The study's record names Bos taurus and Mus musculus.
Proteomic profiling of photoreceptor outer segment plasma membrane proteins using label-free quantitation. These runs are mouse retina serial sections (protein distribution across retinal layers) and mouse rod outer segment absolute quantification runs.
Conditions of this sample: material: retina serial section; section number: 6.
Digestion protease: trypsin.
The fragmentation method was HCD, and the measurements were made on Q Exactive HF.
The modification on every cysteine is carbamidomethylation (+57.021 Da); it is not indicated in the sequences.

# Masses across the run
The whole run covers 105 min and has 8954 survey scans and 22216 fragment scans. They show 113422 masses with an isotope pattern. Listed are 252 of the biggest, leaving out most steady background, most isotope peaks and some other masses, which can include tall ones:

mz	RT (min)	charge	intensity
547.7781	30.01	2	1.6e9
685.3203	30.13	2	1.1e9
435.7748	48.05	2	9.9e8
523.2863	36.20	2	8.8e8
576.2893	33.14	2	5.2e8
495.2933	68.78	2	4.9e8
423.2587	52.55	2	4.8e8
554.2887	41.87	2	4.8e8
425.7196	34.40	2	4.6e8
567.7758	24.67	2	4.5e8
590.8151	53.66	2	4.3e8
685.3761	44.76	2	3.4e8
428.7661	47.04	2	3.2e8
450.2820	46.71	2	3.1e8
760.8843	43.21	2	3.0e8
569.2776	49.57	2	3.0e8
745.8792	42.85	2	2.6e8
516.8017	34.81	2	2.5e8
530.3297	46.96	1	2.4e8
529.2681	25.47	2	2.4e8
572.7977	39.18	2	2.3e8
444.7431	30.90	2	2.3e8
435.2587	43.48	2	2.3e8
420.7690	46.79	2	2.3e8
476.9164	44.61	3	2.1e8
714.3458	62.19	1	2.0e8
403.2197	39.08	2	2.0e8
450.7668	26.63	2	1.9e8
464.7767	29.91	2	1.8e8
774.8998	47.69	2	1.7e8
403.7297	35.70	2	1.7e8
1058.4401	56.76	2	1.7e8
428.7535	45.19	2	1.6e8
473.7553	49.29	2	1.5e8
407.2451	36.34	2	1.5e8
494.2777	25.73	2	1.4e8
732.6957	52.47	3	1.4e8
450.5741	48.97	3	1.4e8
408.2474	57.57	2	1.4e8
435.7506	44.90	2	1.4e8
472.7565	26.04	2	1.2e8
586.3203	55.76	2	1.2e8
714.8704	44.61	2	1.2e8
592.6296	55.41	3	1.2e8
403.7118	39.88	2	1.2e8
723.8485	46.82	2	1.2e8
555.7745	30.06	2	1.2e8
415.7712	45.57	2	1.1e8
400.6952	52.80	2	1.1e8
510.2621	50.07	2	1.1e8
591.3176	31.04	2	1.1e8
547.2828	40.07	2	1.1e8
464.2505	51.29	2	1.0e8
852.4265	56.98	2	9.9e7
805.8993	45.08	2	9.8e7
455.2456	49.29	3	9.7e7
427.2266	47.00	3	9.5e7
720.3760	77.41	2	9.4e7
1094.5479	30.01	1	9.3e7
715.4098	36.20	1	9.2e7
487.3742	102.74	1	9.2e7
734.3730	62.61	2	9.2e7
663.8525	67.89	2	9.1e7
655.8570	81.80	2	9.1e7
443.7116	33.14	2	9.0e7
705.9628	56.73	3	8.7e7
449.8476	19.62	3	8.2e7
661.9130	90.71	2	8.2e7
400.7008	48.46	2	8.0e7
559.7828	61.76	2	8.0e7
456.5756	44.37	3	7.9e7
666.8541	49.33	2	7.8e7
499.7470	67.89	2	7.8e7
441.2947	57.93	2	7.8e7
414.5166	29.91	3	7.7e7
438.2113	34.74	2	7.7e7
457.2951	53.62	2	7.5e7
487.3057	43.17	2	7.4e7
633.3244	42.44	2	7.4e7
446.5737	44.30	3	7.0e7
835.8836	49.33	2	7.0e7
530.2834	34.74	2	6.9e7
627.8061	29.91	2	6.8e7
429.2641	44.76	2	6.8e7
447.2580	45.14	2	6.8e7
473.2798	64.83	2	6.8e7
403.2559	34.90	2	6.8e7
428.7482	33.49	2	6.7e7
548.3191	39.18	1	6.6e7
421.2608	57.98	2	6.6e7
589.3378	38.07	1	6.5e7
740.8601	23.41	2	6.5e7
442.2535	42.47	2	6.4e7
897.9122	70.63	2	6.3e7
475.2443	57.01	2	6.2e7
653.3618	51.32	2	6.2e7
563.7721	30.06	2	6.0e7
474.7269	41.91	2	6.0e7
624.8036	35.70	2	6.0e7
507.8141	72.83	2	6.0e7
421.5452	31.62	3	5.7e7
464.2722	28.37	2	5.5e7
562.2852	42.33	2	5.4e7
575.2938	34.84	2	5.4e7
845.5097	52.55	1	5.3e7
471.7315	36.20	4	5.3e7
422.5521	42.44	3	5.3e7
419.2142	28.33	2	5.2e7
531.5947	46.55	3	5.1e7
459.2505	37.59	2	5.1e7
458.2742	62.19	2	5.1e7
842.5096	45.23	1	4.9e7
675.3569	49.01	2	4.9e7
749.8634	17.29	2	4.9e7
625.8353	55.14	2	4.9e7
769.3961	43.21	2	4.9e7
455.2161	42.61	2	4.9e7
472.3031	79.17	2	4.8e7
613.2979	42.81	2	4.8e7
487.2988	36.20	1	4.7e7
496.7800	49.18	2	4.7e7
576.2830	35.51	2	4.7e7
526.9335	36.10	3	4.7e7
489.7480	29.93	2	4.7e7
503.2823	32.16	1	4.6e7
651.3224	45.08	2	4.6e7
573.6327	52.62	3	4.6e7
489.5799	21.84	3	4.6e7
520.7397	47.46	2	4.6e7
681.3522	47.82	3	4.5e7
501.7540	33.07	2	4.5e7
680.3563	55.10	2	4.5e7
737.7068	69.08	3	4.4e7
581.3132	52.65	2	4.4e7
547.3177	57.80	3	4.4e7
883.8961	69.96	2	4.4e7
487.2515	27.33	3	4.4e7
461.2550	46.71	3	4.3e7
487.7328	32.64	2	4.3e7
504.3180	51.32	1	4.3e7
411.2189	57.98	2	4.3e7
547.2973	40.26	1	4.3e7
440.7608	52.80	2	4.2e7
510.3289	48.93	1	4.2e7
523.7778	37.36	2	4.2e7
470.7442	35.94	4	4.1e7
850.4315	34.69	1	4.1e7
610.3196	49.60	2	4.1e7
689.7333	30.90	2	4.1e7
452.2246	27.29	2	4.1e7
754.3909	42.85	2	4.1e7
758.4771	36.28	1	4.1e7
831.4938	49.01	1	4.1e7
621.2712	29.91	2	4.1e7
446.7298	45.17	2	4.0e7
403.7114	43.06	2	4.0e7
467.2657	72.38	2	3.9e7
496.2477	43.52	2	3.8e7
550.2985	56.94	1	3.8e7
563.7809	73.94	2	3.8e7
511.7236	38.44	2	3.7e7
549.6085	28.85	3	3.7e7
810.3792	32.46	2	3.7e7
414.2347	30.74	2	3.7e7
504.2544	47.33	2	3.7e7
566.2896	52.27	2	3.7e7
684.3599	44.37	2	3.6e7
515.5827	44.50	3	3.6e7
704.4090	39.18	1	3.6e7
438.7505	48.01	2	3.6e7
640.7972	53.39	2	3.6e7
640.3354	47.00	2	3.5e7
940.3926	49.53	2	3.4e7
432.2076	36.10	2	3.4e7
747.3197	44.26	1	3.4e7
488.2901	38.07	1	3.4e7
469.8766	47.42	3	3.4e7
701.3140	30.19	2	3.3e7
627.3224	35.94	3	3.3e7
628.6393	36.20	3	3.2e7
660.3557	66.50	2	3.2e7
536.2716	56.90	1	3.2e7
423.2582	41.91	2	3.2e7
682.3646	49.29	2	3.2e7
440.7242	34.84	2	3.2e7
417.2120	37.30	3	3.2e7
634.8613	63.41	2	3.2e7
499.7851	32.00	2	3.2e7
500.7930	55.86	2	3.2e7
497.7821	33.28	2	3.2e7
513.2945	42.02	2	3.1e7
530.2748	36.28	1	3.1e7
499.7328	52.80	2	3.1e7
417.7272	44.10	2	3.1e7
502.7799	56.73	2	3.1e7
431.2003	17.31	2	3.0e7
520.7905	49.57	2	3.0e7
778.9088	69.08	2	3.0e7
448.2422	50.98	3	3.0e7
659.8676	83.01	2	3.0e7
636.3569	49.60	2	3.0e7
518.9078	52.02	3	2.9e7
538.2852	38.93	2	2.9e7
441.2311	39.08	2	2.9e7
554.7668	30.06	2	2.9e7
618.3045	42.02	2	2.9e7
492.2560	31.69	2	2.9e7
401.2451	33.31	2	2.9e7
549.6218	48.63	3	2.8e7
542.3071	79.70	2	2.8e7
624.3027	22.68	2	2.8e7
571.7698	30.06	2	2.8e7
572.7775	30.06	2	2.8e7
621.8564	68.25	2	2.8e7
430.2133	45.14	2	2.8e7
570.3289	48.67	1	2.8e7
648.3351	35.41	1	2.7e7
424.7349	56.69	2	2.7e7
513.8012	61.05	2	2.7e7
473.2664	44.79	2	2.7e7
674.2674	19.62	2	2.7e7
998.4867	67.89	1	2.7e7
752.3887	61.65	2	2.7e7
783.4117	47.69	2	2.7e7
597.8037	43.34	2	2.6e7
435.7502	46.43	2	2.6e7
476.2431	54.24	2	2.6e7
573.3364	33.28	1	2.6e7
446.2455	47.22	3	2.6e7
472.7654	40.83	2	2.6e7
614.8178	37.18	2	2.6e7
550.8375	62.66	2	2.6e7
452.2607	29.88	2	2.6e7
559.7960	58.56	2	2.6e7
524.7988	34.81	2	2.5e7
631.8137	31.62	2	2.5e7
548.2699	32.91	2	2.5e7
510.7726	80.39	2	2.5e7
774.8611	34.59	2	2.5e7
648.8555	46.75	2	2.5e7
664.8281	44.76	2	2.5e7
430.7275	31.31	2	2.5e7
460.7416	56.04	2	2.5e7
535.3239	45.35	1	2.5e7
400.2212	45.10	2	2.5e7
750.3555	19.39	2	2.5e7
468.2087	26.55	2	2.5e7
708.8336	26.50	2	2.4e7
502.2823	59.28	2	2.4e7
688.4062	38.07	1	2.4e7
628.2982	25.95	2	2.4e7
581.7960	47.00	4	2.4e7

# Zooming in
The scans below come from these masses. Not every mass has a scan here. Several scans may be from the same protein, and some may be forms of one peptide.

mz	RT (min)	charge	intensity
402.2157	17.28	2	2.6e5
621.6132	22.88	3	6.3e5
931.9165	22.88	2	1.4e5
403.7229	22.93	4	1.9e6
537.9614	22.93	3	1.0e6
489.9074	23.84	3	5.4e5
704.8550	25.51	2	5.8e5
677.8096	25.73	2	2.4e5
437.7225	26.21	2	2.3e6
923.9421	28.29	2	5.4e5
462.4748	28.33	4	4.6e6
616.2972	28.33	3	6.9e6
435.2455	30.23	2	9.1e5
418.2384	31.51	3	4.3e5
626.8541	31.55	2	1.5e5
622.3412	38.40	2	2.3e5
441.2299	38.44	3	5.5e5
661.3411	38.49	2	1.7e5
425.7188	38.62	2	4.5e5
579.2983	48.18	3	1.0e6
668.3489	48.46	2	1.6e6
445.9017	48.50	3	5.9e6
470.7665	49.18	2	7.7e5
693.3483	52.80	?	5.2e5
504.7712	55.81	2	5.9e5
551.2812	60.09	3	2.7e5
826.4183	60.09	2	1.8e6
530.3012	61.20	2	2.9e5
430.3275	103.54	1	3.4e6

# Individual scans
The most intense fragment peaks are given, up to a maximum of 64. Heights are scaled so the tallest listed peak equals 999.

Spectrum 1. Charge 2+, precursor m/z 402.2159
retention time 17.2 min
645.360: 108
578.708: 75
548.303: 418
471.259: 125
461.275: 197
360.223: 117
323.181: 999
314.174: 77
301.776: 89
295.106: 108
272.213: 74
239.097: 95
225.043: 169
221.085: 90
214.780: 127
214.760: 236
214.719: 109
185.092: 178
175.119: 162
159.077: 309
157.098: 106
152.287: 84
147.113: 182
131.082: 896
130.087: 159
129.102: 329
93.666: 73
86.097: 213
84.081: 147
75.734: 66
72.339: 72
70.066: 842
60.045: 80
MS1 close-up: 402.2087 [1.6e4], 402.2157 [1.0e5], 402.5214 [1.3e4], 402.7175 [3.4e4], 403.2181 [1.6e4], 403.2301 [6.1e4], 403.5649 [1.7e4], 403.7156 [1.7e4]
Assignments: 147.113 [y1], 360.223 [y4], 461.275 [y5], 548.303 [y6], 645.360 [y7], 323.181 [y7 2+], 159.077 [b2], 129.102 [y1-H2O], 130.087 [y1-NH3], 314.174 [y7-H2O 2+], 60.045 [a1], 131.082 [a2], 157.098 [internal GV], 185.092 [internal PS], 70.066 [immonium P], 84.081 [immonium K-NH3]
ID: SAPSTGGVK
Chance of being right: 0.85

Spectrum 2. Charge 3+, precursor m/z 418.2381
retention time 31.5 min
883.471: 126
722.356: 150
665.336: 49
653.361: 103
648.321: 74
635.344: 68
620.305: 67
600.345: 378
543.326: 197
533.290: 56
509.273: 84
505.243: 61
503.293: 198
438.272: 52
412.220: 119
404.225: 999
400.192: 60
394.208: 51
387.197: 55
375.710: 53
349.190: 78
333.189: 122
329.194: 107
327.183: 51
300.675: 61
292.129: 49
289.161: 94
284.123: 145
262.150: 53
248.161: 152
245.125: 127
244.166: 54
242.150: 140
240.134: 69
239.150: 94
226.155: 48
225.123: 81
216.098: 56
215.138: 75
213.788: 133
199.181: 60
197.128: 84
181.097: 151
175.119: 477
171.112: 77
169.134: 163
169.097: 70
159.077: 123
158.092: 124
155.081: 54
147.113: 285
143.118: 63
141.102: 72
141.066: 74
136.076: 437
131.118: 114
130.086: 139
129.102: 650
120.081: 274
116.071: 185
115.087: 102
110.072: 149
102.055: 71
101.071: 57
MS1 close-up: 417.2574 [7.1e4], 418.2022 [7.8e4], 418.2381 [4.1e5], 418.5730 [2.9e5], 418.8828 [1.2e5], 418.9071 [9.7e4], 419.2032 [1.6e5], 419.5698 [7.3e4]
Assignments: 175.119 [y1], 262.150 [y2], 333.189 [y3], 404.225 [y4], 503.293 [y5], 600.345 [y6], 300.675 [y6 2+], 883.471 [y9], 242.150 [b2], 653.361 [b6], 327.183 [b6 2+], 375.710 [b7 2+], 158.092 [y1-NH3], 245.125 [y2-NH3], 387.197 [y4-NH3], 349.190 [y7-H2O 2+], 225.123 [b2-NH3], 635.344 [b6-H2O], 284.123 [internal PAD], 412.220 [internal KPAD], 101.071 [immonium Q]
ID: LQKPADPVAASR
Chance of being right: 0.99

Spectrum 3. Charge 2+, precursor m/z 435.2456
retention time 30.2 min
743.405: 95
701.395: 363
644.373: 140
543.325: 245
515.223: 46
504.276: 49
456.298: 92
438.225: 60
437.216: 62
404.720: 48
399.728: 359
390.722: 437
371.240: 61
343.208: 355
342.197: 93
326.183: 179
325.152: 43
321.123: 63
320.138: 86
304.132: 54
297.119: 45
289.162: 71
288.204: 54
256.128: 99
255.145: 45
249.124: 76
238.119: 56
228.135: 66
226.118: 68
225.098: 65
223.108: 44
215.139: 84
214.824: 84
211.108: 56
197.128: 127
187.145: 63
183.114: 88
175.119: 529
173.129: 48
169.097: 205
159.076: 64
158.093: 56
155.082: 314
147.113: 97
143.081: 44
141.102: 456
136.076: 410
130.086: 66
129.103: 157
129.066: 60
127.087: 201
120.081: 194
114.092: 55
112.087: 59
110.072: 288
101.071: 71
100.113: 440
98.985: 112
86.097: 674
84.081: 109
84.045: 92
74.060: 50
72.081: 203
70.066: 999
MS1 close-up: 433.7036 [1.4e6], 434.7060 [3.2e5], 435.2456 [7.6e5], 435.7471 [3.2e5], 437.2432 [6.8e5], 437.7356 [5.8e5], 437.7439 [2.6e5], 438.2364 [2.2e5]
Assignments: 175.119 [y1], 343.208 [y3], 456.298 [y4], 543.325 [y5], 644.373 [y6], 701.395 [y7], 399.728 [y8 2+], 169.097 [b2], 226.118 [b3], 158.093 [y1-NH3], 326.183 [y3-NH3], 342.197 [y7-H2O 2+], 390.722 [y8-H2O 2+], 141.102 [a2], 127.087 [internal PG-CO], 155.082 [internal PG], 159.076 [internal GT], 238.119 [internal PGT-H2O], 256.128 [internal PGT], 70.066 [immonium P], 74.060 [immonium T], 86.097 [immonium L/I], 112.087 [immonium R-NH3]
ID: APGTSLPAR
Chance of being right: 0.99

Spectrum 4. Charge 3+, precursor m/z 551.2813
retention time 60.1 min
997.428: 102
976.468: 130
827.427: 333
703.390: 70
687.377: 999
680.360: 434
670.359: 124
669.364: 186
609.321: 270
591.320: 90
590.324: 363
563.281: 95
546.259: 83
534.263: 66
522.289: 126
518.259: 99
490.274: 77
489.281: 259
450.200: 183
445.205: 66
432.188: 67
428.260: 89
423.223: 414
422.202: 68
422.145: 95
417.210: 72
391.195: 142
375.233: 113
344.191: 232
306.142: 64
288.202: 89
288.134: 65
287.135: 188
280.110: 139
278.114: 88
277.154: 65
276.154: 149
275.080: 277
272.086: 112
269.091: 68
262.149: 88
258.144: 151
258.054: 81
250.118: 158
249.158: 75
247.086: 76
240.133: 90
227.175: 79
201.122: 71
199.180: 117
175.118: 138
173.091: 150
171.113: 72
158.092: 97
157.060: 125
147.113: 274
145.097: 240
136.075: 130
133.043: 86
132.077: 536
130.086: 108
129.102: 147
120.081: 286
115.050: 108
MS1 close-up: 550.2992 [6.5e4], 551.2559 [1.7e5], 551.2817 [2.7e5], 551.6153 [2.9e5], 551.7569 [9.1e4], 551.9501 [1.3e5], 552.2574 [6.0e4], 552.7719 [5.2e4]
Assignments: 175.118 [y1], 262.149 [y2], 375.233 [y3], 489.281 [y4], 590.324 [y5], 687.377 [y6], 344.191 [y6 2+], 976.468 [y9], 173.091 [b2], 287.135 [b3], 450.200 [b4], 563.281 [b5], 158.092 [y1-NH3], 669.364 [y6-H2O], 432.188 [b4-H2O], 546.259 [b5-NH3], 145.097 [a2], 422.202 [a4], 391.195 [internal NYL], 136.075 [immonium Y]
ID: TANYLISSDPTNLSR
Chance of being right: 0.99
Probable co-eluting peptide: NCFASVFEK/2 at m/z 551.26, with 147.113 [y1], 275.080 [b2], 276.154 [y2], 422.145 [b3], 423.223 [y3], 522.289 [y4], 609.321 [y5], 680.360 [y6], 827.427 [y7]

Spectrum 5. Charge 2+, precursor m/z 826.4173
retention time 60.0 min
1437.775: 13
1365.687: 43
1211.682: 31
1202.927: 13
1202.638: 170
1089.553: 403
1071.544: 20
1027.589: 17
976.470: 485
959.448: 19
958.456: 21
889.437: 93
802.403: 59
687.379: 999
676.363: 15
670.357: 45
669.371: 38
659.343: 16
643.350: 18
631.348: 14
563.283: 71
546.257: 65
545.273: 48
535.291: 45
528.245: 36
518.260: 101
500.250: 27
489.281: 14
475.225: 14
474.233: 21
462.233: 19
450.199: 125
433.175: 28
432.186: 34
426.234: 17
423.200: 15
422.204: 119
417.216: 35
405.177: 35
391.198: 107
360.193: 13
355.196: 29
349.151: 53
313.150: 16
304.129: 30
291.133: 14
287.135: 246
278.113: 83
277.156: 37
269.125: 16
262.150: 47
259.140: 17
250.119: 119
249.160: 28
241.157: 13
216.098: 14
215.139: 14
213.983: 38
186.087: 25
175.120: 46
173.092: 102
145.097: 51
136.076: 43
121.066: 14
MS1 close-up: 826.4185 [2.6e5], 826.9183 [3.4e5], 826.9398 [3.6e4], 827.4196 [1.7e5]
The same neutral mass as scan 4, at another charge and at about the same time. The peaks in common include that scan's b3, b4, b5, y1, y2, y4, y6 and y9.
Assignments: 175.120 [y1], 262.150 [y2], 489.281 [y4], 687.379 [y6], 802.403 [y7], 889.437 [y8], 976.470 [y9], 1089.553 [y10], 1202.638 [y11], 173.092 [b2], 287.135 [b3], 450.199 [b4], 563.283 [b5], 676.363 [b6], 669.371 [y6-H2O], 670.357 [y6-NH3], 958.456 [y9-H2O], 959.448 [y9-NH3], 1071.544 [y10-H2O], 269.125 [b3-H2O], 432.186 [b4-H2O], 433.175 [b4-NH3], 546.257 [b5-NH3], 659.343 [b6-NH3], 145.097 [a2], 259.140 [a3], 422.204 [a4], 535.291 [a5], 186.087 [internal AN], 216.098 [internal TN], 249.160 [internal YL-CO], 250.119 [internal NY-CO], 277.156 [internal YL], 278.113 [internal NY], 313.150 [internal PTN], 349.151 [internal ANY], 391.198 [internal NYL], 426.234 [internal PTNL], 462.233 [internal ANYL], 136.076 [immonium Y]
ID: TANYLISSDPTNLSR
Chance of being right: 0.99

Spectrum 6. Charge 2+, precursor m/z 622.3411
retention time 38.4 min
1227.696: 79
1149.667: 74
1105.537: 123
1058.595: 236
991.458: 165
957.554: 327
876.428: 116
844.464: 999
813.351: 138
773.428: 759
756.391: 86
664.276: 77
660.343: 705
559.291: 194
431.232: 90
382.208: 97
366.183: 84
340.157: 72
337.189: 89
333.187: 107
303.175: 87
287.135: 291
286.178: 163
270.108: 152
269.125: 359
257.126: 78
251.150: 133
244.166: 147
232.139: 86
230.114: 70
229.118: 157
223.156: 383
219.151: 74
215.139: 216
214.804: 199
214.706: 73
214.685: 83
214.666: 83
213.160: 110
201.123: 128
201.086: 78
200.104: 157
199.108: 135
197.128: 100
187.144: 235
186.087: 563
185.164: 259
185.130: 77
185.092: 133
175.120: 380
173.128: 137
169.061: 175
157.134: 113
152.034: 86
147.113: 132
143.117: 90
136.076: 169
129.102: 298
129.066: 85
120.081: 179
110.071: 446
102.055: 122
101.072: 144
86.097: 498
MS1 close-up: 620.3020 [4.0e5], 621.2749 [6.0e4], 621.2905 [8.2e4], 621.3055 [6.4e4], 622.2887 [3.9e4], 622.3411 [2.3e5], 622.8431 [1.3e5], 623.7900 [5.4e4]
Assignments: 175.120 [y1], 303.175 [y2], 431.232 [y3], 559.291 [y4], 660.343 [y5], 773.428 [y6], 844.464 [y7], 957.554 [y8], 1058.595 [y9], 186.087 [b2], 287.135 [b3], 756.391 [y6-NH3], 169.061 [b2-NH3], 269.125 [b3-H2O], 270.108 [b3-NH3], 382.208 [b4-H2O], 157.134 [internal LA-CO], 185.130 [internal LA], 187.144 [internal TL-CO], 197.128 [internal TL-H2O], 215.139 [internal TL], 230.114 [internal QT], 257.126 [internal QQ], 286.178 [internal TLA], 86.097 [immonium L/I], 101.072 [immonium Q]
ID: GQTLALTQQQR
Chance of being right: 0.99

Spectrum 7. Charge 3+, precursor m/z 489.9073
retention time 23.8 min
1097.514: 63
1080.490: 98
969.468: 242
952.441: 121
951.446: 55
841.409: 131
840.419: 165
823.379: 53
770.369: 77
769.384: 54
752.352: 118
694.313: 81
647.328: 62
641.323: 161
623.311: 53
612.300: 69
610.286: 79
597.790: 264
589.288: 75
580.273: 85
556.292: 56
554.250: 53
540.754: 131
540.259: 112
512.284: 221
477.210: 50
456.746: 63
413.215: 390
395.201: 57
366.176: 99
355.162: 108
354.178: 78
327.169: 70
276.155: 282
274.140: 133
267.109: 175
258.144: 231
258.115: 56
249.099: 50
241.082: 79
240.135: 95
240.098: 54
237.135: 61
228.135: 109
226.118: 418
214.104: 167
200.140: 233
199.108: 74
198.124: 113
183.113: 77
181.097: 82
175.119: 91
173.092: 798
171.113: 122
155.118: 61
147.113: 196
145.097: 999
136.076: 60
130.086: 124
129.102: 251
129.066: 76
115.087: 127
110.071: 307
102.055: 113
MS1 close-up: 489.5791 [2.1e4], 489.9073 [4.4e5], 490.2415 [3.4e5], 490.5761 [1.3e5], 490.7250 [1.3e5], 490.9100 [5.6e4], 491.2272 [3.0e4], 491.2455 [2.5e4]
Assignments: 147.113 [y1], 276.155 [y2], 413.215 [y3], 512.284 [y4], 641.323 [y5], 769.384 [y6], 840.419 [y7], 969.468 [y8], 1097.514 [y9], 597.790 [y10 2+], 173.092 [b2], 274.140 [b3], 129.102 [y1-H2O], 130.086 [y1-NH3], 258.144 [y2-H2O], 395.201 [y3-H2O], 623.311 [y5-H2O], 752.352 [y6-NH3], 951.446 [y8-H2O], 952.441 [y8-NH3], 1080.490 [y9-NH3], 540.259 [y9-H2O 2+], 540.754 [y9-NH3 2+], 610.286 [b6-H2O], 145.097 [a2], 171.113 [internal TP-CO], 181.097 [internal TP-H2O], 198.124 [internal PQ-CO], 199.108 [internal TP], 226.118 [internal PQ], 237.135 [internal VH], 249.099 [internal HE-H2O], 267.109 [internal HE], 327.169 [internal TPQ], 355.162 [internal PQQ(deam)], 366.176 [internal EVH], 102.055 [immonium E], 110.071 [immonium H]
ID: TATPQQ(deam)AQEVHEK
Chance of being right: 0.55
Other contenders: TATPQQAQ(deam)EVHEK - 0.40

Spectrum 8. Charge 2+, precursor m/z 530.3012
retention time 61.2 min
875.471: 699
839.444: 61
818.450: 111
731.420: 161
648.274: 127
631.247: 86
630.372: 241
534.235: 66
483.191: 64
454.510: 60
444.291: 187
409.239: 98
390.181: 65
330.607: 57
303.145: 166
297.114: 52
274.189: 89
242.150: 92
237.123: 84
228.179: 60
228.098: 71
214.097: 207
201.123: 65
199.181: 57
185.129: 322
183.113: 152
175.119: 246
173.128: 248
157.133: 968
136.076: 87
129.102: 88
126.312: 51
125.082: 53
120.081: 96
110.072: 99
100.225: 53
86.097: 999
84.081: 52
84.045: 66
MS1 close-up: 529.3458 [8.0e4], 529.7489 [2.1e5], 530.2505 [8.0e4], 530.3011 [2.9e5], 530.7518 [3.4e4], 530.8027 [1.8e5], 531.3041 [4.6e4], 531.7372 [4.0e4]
Assignments: 175.119 [y1], 274.189 [y2], 444.291 [y4], 630.372 [y5], 731.420 [y6], 818.450 [y7], 875.471 [y8], 185.129 [b2], 242.150 [b3], 157.133 [a2], 86.097 [immonium L/I]
ID: ALGSTWAVVR
Chance of being right: 0.99

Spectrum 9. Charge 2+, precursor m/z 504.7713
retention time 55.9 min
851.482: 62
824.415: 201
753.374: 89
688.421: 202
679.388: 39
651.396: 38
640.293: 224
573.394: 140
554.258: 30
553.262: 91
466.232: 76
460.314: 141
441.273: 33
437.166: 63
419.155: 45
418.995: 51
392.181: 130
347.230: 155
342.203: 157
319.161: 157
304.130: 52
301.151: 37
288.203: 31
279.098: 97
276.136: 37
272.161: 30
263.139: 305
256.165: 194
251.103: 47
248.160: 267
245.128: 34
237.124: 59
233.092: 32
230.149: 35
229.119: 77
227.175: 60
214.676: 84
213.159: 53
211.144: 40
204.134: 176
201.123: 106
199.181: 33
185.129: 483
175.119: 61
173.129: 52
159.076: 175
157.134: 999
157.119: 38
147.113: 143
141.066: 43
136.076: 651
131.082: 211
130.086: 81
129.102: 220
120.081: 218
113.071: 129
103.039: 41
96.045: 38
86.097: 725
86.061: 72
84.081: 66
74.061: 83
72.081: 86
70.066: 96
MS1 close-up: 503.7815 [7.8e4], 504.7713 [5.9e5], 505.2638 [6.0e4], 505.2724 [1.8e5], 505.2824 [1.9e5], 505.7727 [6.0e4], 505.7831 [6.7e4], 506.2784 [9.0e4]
Assignments: 147.113 [y1], 204.134 [y2], 319.161 [y3], 466.232 [y4], 553.262 [y5], 640.293 [y6], 753.374 [y7], 824.415 [y8], 185.129 [b2], 256.165 [b3], 129.102 [y1-H2O], 130.086 [y1-NH3], 301.151 [y3-H2O], 157.134 [a2], 173.129 [internal LS-CO], 201.123 [internal LS], 272.161 [internal ALS], 437.166 [internal SSFD], 84.081 [immonium K-NH3], 86.097 [immonium L/I], 120.081 [immonium F]
ID: AIALSSFDGK
Chance of being right: 0.99

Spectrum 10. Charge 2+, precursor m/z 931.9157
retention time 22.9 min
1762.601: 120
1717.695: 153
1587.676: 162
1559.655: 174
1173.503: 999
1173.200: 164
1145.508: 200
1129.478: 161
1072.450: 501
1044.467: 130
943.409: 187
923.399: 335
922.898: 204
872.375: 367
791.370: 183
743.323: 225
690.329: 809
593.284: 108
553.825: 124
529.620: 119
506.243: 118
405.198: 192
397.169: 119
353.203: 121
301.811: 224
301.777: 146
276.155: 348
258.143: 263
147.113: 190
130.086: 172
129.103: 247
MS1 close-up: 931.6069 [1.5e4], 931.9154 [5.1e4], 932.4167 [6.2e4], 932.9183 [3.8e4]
Assignments: 147.113 [y1], 276.155 [y2], 405.198 [y3], 506.243 [y4], 593.284 [y5], 690.329 [y6], 791.370 [y7], 743.323 [b6], 872.375 [b7], 943.409 [b8], 1072.450 [b9], 1173.503 [b10], 1587.676 [b14], 129.103 [y1-H2O], 130.086 [y1-NH3], 258.143 [y2-H2O], 1559.655 [y14-H2O], 1145.508 [a10], 922.898 [prec-H2O 2+], 923.399 [prec-NH3 2+]
ID: REQEAEEAETPSTEEK
Chance of being right: 0.99

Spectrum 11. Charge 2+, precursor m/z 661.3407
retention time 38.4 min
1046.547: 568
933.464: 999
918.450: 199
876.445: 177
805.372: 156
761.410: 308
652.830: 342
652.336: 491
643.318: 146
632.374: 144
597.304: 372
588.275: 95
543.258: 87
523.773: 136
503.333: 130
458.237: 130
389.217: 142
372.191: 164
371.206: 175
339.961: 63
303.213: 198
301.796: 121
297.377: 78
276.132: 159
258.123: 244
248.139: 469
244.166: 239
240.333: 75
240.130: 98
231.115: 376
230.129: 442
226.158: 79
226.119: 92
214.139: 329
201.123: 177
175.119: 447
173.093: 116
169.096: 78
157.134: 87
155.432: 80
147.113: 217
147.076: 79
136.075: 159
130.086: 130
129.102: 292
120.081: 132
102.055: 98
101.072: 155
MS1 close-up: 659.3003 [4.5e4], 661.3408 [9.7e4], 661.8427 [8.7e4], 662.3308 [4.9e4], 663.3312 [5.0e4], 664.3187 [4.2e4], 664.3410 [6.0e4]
Assignments: 147.113 [y1], 303.213 [y2], 503.333 [y4], 632.374 [y5], 761.410 [y6], 876.445 [y7], 933.464 [y8], 1046.547 [y9], 523.773 [y9 2+], 597.304 [y10 2+], 276.132 [b2], 389.217 [b3], 129.102 [y1-H2O], 130.086 [y1-NH3], 458.237 [y8-H2O 2+], 258.123 [b2-H2O], 371.206 [b3-H2O], 372.191 [b3-NH3], 543.258 [b5-H2O], 101.072 [a1], 248.139 [a2], 652.336 [prec-H2O 2+], 652.830 [prec-NH3 2+], 201.123 [internal TV], 102.055 [immonium E], 120.081 [immonium F]
ID: QFLGDEETVRK
Chance of being right: 0.99

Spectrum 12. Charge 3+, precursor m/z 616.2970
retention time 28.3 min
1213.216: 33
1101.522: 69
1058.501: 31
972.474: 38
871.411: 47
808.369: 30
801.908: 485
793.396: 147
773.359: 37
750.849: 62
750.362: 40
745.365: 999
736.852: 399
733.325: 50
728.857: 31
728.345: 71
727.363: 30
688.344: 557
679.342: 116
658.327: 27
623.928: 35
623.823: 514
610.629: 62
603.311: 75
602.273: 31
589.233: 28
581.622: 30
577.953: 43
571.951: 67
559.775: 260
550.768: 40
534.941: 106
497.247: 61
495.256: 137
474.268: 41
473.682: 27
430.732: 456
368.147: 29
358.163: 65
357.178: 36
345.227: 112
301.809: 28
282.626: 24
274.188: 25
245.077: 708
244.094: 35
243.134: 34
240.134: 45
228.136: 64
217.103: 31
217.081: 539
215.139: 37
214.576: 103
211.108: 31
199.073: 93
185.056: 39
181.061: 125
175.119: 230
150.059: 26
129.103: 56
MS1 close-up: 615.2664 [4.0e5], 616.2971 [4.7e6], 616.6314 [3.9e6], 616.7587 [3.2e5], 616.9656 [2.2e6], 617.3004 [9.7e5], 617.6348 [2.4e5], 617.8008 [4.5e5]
Assignments: 175.119 [y1], 274.188 [y2], 345.227 [y3], 474.268 [y4], 603.311 [y5], 430.732 [y7 2+], 495.256 [y8 2+], 559.775 [y9 2+], 623.823 [y10 2+], 688.344 [y11 2+], 745.365 [y12 2+], 497.247 [y12 3+], 801.908 [y13 2+], 534.941 [y13 3+], 577.953 [y14 3+], 245.077 [b2], 358.163 [b3], 972.474 [y8-NH3], 1101.522 [y9-NH3], 550.768 [y9-H2O 2+], 679.342 [y11-H2O 2+], 736.852 [y12-NH3 2+], 793.396 [y13-NH3 2+], 217.081 [a2], 610.629 [prec-NH3 3+], 215.139 [internal EL-CO], 228.136 [internal LN], 243.134 [internal EL], 244.094 [internal NE], 357.178 [internal ELN]
ID: DELNEKEETREEAVR
Chance of being right: 0.99

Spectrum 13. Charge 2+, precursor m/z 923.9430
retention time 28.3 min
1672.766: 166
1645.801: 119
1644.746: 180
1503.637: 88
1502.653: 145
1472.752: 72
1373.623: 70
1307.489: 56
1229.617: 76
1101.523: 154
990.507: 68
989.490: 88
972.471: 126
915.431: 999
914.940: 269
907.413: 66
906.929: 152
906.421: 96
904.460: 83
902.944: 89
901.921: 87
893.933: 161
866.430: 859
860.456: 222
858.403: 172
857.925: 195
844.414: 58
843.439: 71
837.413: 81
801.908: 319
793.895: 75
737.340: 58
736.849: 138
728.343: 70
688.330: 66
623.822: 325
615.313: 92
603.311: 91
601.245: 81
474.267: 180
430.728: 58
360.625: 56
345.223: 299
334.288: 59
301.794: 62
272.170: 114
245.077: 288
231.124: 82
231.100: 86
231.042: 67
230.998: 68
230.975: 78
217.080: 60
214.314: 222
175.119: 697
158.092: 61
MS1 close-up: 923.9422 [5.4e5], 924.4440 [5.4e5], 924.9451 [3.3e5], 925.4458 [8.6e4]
Same neutral mass as scan 12, at another charge and at about the same time. The peaks in common include scan 12's b2, y1, y3, y4, y5, y7 2+, y10 2+ and y13 2+.
Assignments: 175.119 [y1], 345.223 [y3], 474.267 [y4], 603.311 [y5], 860.456 [y7], 430.728 [y7 2+], 989.490 [y8], 623.822 [y10 2+], 801.908 [y13 2+], 866.430 [y14 2+], 245.077 [b2], 601.245 [b5], 1373.623 [b11], 1502.653 [b12], 1672.766 [b14], 158.092 [y1-NH3], 843.439 [y7-NH3], 972.471 [y8-NH3], 1101.523 [y9-NH3], 1229.617 [y10-NH3], 615.313 [y10-NH3 2+], 736.849 [y12-NH3 2+], 857.925 [y14-NH3 2+], 217.080 [a2], 914.940 [prec-H2O 2+], 915.431 [prec-NH3 2+]
ID: DELNEKEETREEAVR
Chance of being right: 0.99

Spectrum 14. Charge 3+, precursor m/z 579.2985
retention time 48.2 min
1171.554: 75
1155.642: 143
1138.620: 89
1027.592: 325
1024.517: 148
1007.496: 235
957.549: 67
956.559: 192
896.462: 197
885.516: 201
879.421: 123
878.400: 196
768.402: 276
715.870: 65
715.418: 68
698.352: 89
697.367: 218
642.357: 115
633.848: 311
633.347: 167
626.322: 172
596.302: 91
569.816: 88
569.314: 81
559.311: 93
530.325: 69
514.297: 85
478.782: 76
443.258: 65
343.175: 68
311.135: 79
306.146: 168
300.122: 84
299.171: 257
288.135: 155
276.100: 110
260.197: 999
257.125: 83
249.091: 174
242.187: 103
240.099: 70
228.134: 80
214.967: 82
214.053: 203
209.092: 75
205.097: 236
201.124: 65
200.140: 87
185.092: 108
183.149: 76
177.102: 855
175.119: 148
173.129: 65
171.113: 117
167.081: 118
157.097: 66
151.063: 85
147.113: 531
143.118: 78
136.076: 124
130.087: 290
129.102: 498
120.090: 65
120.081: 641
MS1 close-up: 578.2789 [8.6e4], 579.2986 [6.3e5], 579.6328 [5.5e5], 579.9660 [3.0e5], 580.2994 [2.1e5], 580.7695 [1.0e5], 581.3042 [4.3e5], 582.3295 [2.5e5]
Assignments: 147.113 [y1], 260.197 [y2], 559.311 [y5], 715.418 [y6], 885.516 [y8], 443.258 [y8 2+], 956.559 [y9], 478.782 [y9 2+], 1027.592 [y10], 514.297 [y10 2+], 1155.642 [y11], 642.357 [y12 2+], 715.870 [y13 2+], 205.097 [b2], 306.146 [b3], 129.102 [y1-H2O], 130.087 [y1-NH3], 242.187 [y2-H2O], 1138.620 [y11-NH3], 569.314 [y11-H2O 2+], 569.816 [y11-NH3 2+], 633.347 [y12-H2O 2+], 633.848 [y12-NH3 2+], 288.135 [b3-H2O], 177.102 [a2], 143.118 [internal GL-CO], 157.097 [internal PS-CO], 167.081 [internal PS-H2O], 171.113 [internal GL], 185.092 [internal PS], 249.091 [internal TM(ox)], 257.125 [internal QQ], 276.100 [internal M(ox)Q], 300.122 [internal PSD], 120.081 [immonium F]
ID: GFTM(ox)QQAAGLRPSDLK
Chance of being right: 0.99

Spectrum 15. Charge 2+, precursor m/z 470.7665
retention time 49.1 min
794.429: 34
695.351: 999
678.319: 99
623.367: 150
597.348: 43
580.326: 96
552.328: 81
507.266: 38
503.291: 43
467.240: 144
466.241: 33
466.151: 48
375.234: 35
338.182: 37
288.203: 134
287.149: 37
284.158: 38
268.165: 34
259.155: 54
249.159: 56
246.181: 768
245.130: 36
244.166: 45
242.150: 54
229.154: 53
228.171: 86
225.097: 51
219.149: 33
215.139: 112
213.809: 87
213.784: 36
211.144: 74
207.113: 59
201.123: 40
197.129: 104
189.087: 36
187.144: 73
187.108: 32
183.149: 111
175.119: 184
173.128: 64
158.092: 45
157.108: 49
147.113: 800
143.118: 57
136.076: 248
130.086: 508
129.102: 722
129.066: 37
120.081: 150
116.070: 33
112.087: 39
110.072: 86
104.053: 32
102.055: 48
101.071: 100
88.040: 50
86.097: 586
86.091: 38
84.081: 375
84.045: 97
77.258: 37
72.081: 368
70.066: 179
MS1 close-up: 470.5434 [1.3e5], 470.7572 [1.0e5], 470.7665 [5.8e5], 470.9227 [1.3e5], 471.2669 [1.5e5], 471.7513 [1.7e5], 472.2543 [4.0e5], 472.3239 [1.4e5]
Assignments: 147.113 [y1], 246.181 [y2], 467.240 [b3], 580.326 [b4], 695.351 [b5], 129.102 [y1-H2O], 130.086 [y1-NH3], 228.171 [y2-H2O], 229.154 [y2-NH3], 287.149 [b2-NH3], 678.319 [b5-NH3], 552.328 [a4], 72.081 [immonium V], 84.081 [immonium K-NH3], 86.097 [immonium L/I], 88.040 [immonium D], 112.087 [immonium R-NH3], 120.081 [immonium F], 136.076 [immonium Y]
ID: RFYLDVK
Chance of being right: 0.98

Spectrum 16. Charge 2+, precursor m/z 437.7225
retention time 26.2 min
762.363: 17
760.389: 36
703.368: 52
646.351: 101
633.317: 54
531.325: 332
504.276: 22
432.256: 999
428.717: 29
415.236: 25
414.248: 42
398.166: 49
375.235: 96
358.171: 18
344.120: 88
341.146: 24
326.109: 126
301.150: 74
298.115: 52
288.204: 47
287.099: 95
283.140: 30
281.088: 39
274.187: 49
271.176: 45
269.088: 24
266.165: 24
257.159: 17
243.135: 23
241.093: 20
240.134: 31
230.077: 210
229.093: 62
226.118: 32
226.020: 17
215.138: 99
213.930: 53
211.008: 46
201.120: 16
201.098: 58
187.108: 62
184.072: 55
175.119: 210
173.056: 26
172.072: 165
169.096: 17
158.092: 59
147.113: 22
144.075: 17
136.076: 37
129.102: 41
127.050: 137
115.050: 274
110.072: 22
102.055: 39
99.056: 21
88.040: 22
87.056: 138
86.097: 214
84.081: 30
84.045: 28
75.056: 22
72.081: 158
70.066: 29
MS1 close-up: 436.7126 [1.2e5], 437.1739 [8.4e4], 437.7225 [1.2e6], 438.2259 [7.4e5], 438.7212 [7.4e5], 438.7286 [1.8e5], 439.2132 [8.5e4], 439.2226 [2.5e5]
Assignments: 175.119 [y1], 288.204 [y2], 375.235 [y3], 432.256 [y4], 531.325 [y5], 266.165 [y5 2+], 646.351 [y6], 703.368 [y7], 760.389 [y8], 115.050 [b2], 172.072 [b3], 229.093 [b4], 344.120 [b5], 158.092 [y1-NH3], 271.176 [y2-NH3], 414.248 [y4-H2O], 257.159 [y5-H2O 2+], 326.109 [b5-H2O], 87.056 [a2], 144.075 [a3], 201.098 [a4], 428.717 [prec-H2O 2+], 173.056 [internal GD], 230.077 [internal GGD], 287.099 [internal GGGD], 72.081 [immonium V], 86.097 [immonium L/I], 88.040 [immonium D]
ID: GGGGDVGSLR
Chance of being right: 0.99

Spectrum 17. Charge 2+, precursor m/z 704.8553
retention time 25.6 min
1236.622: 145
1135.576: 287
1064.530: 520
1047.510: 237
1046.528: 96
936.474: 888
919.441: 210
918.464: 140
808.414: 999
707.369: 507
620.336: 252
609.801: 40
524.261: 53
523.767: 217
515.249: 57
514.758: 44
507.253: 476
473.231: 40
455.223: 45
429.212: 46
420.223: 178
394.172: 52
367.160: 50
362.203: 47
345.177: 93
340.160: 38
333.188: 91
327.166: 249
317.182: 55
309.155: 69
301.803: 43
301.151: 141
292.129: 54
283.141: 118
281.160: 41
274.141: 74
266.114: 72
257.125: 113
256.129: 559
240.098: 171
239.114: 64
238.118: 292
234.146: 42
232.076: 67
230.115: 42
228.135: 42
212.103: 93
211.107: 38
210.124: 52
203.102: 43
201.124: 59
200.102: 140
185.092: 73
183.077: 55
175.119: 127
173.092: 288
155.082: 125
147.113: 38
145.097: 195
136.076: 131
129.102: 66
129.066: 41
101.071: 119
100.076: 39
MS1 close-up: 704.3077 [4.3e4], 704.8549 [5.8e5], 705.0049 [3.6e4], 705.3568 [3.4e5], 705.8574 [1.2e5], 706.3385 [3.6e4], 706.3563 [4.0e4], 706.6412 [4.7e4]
Assignments: 175.119 [y1], 333.188 [y3], 420.223 [y4], 507.253 [y5], 620.336 [y6], 707.369 [y7], 808.414 [y8], 936.474 [y9], 1064.530 [y10], 1135.576 [y11], 1236.622 [y12], 173.092 [b2], 274.141 [b3], 345.177 [b4], 473.231 [b5], 918.464 [y9-H2O], 919.441 [y9-NH3], 1046.528 [y10-H2O], 1047.510 [y10-NH3], 523.767 [y10-H2O 2+], 524.261 [y10-NH3 2+], 609.801 [y12-H2O 2+], 155.082 [b2-H2O], 256.129 [b3-H2O], 327.166 [b4-H2O], 455.223 [b5-H2O], 145.097 [a2], 317.182 [a4], 185.092 [internal TT-H2O], 200.102 [internal AQ], 201.124 [internal SL], 203.102 [internal TT], 212.103 [internal QT-H2O], 230.115 [internal QT], 257.125 [internal QQ], 283.141 [internal TAQ-H2O], 301.151 [internal TAQ], 429.212 [internal TAQQ], 101.071 [immonium Q]
ID: ATTAQQTSLSSGTR
Chance of being right: 0.99

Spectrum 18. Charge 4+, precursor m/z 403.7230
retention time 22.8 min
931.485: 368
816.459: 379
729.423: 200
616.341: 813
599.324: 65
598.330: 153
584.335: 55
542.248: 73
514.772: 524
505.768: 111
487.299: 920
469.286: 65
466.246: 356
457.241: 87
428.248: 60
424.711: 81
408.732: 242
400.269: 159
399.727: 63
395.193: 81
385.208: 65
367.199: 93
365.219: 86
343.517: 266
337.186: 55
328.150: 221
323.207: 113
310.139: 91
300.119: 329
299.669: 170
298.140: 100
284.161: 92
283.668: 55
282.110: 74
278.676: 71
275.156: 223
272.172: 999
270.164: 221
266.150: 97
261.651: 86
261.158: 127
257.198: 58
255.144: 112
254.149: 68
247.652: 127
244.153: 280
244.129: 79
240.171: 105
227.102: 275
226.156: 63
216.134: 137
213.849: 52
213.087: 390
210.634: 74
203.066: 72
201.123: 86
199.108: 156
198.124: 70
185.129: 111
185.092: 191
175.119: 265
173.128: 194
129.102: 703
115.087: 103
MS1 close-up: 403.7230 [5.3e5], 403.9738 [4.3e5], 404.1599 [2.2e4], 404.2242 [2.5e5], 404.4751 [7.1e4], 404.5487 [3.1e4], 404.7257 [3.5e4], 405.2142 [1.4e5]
Assignments: 175.119 [y1], 272.172 [y2], 400.269 [y3], 487.299 [y4], 244.153 [y4 2+], 616.341 [y5], 729.423 [y6], 365.219 [y6 2+], 816.459 [y7], 408.732 [y7 2+], 931.485 [y8], 466.246 [y8 2+], 514.772 [y9 2+], 343.517 [y9 3+], 257.198 [b2], 129.102 [b2 2+], 584.335 [b5], 255.144 [y2-NH3], 469.286 [y4-H2O], 598.330 [y5-H2O], 299.669 [y5-H2O 2+], 399.727 [y7-H2O 2+], 457.241 [y8-H2O 2+], 505.768 [y9-H2O 2+], 240.171 [b2-NH3], 283.668 [b5-H2O 2+], 284.161 [b5-NH3 2+], 173.128 [internal SL-CO], 185.092 [internal PD-CO], 198.124 [internal SK-H2O], 199.108 [internal TP], 201.123 [internal SL], 203.066 [internal DS], 213.087 [internal PD], 216.134 [internal SK], 226.156 [internal KP], 227.102 [internal PE], 282.110 [internal PDS-H2O], 300.119 [internal PDS], 310.139 [internal PET-H2O], 328.150 [internal PET], 542.248 [internal PDSLE]
ID: KKPETPDSLESKPR
Chance of being right: 0.99

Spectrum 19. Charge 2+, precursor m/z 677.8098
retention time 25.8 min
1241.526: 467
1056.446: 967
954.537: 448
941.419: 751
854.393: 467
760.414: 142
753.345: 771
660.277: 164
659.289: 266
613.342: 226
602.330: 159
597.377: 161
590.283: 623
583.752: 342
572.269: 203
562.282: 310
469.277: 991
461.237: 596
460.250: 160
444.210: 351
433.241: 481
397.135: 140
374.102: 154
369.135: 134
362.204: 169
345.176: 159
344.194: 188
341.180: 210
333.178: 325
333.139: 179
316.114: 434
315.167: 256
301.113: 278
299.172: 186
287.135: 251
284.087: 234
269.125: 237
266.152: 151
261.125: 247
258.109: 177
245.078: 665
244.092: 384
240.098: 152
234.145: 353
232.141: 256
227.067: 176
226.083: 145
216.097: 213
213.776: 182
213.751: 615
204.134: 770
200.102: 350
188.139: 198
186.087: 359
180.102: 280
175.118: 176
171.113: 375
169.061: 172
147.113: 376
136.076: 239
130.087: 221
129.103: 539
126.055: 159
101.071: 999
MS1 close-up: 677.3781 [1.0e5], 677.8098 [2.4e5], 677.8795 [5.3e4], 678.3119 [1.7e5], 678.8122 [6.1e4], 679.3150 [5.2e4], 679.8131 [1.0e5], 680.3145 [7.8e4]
Assignments: 147.113 [y1], 204.134 [y2], 333.178 [y3], 461.237 [y4], 590.283 [y5], 753.345 [y6], 854.393 [y7], 941.419 [y8], 1056.446 [y9], 1241.526 [y11], 171.113 [b2], 299.172 [b3], 129.103 [y1-H2O], 130.087 [y1-NH3], 315.167 [y3-H2O], 444.210 [y4-NH3], 572.269 [y5-H2O], 583.752 [y10-H2O 2+], 301.113 [internal GQD], 101.071 [immonium Q], 136.076 [immonium Y]
ID: IGQDSTYEQEGK
Chance of being right: 0.99

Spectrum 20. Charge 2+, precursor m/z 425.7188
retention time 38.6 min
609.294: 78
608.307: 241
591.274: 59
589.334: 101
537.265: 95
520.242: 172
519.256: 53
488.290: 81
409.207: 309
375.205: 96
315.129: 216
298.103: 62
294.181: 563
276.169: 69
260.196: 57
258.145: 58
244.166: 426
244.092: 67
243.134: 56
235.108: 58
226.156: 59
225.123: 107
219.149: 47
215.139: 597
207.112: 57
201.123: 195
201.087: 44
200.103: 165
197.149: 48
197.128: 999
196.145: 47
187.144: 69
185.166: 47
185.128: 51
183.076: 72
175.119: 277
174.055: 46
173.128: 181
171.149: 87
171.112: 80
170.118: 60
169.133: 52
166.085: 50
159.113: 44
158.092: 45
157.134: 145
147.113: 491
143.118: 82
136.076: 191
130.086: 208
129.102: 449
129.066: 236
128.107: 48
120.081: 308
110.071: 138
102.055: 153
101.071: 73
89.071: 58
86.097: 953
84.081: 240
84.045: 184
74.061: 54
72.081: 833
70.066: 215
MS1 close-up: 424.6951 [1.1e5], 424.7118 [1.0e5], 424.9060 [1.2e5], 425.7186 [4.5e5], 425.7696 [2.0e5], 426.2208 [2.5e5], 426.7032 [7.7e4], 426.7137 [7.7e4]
Assignments: 147.113 [y1], 294.181 [y2], 409.207 [y3], 537.265 [y4], 608.307 [y5], 243.134 [b2], 129.102 [y1-H2O], 130.086 [y1-NH3], 276.169 [y2-H2O], 519.256 [y4-H2O], 520.242 [y4-NH3], 591.274 [y5-NH3], 225.123 [b2-H2O], 102.055 [a1], 215.139 [a2], 315.129 [internal AQD], 84.045 [immonium E-H2O], 84.081 [immonium K-NH3], 86.097 [immonium L/I], 101.071 [immonium Q], 120.081 [immonium F]
ID: EIAQDFK
Chance of being right: 0.90

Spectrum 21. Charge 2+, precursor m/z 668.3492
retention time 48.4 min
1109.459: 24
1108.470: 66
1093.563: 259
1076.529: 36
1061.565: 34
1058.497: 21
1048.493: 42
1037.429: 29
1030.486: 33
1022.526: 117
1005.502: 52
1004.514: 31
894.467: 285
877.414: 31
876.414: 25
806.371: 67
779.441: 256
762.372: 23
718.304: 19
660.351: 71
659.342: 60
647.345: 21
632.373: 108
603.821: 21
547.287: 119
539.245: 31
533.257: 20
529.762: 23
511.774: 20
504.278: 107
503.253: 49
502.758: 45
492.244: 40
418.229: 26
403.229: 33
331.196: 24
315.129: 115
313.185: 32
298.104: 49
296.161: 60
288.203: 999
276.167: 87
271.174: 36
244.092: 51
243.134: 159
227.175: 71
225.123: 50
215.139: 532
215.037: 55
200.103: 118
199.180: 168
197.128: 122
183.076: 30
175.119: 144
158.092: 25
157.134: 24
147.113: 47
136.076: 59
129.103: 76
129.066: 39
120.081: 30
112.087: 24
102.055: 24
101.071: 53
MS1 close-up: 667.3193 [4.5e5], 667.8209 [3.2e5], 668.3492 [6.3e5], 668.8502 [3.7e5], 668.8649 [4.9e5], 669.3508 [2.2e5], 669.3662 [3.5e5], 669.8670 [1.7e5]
Relative to scan 20, the neutral mass is about 485.26 Da heavier. The peaks in common include that scan's b2. Moved by the same mass: scan 20's y1 to 632.373 (y5 here), y2 to 779.441 (y6 here), y3 to 894.467 (y7 here), y4 to 1022.526 (y8 here), y5 to 1093.563 (y9 here).
Assignments: 175.119 [y1], 288.203 [y2], 403.229 [y3], 504.278 [y4], 632.373 [y5], 779.441 [y6], 894.467 [y7], 1022.526 [y8], 1093.563 [y9], 547.287 [y9 2+], 603.821 [y10 2+], 243.134 [b2], 1048.493 [b9], 158.092 [y1-NH3], 271.174 [y2-NH3], 1004.514 [y8-H2O], 1005.502 [y8-NH3], 502.758 [y8-H2O 2+], 503.253 [y8-NH3 2+], 1076.529 [y9-NH3], 225.123 [b2-H2O], 296.161 [b3-H2O], 539.245 [b5-H2O], 1030.486 [b9-H2O], 102.055 [a1], 215.139 [a2], 659.342 [prec-H2O 2+], 200.103 [internal AQ], 244.092 [internal QD], 313.185 [internal IAQ], 315.129 [internal AQD], 492.244 [internal DFKT], 101.071 [immonium Q], 112.087 [immonium R-NH3], 120.081 [immonium F]
ID: EIAQDFKTDLR
Chance of being right: 0.99

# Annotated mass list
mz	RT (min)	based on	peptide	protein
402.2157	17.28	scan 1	SAPSTGGVK	H3-3a (or a close relative)
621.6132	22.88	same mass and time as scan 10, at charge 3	REQEAEEAETPSTEEK	Dcps
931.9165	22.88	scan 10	REQEAEEAETPSTEEK	Dcps
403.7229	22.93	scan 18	KKPETPDSLESKPR	Tulp1
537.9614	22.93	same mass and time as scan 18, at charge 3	KKPETPDSLESKPR	Tulp1
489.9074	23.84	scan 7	TATPQQ(deam)AQEVHEK (site uncertain)	Tpi1
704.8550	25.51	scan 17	ATTAQQTSLSSGTR	Sugp2
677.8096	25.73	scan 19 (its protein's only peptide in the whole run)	IGQDSTYEQEGK	Grm6 (rests on one peptide)
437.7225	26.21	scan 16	GGGGDVGSLR	Tulp1
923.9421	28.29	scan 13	DELNEKEETREEAVR	Rlbp1
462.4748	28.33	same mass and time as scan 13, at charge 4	DELNEKEETREEAVR	Rlbp1
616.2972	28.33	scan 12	DELNEKEETREEAVR	Rlbp1
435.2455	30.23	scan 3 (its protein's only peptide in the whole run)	APGTSLPAR	Tmcc2 (rests on one peptide)
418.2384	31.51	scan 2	LQKPADPVAASR	Zc3h4
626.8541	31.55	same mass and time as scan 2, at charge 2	LQKPADPVAASR	Zc3h4
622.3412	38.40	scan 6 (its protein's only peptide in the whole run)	GQTLALTQQQR	Atp2c1 (rests on one peptide)
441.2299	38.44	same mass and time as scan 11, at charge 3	QFLGDEETVRK	Pgam1
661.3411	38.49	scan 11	QFLGDEETVRK	Pgam1
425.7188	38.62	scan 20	EIAQDFK	H3-3a (or a close relative)
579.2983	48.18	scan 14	GFTM(ox)QQAAGLRPSDLK	Rlbp1
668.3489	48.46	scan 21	EIAQDFKTDLR	H3-3a (or a close relative)
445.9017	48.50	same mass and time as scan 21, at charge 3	EIAQDFKTDLR	H3-3a (or a close relative)
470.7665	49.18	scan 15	RFYLDVK	Purb (or a close relative)
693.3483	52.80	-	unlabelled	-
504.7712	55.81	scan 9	AIALSSFDGK	Tulp1
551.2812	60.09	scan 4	TANYLISSDPTNLSR	Tulp1
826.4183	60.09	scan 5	TANYLISSDPTNLSR	Tulp1
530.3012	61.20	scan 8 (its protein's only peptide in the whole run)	ALGSTWAVVR	Tlcd3b (rests on one peptide)
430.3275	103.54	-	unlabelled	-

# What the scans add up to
- Scans 1, 20 and 21: 3 peptides of Histone H3.3 (H3-3a, P84244). These scans cover residues 29-37 and 74-84 of its 136 residues. Each could also come from a close relative.
- Scans 4, 5, 9, 16 and 18: 4 peptides of Tubby-related protein 1 (Tulp1, Q9Z273). These scans cover residues 44-57, 348-362, 392-401 and 530-539 of its 543 residues.
- Scans 12, 13 and 14: 2 peptides of Retinaldehyde-binding protein 1 (Rlbp1, Q9Z275). These scans cover residues 50-64 and 206-221 of its 317 residues.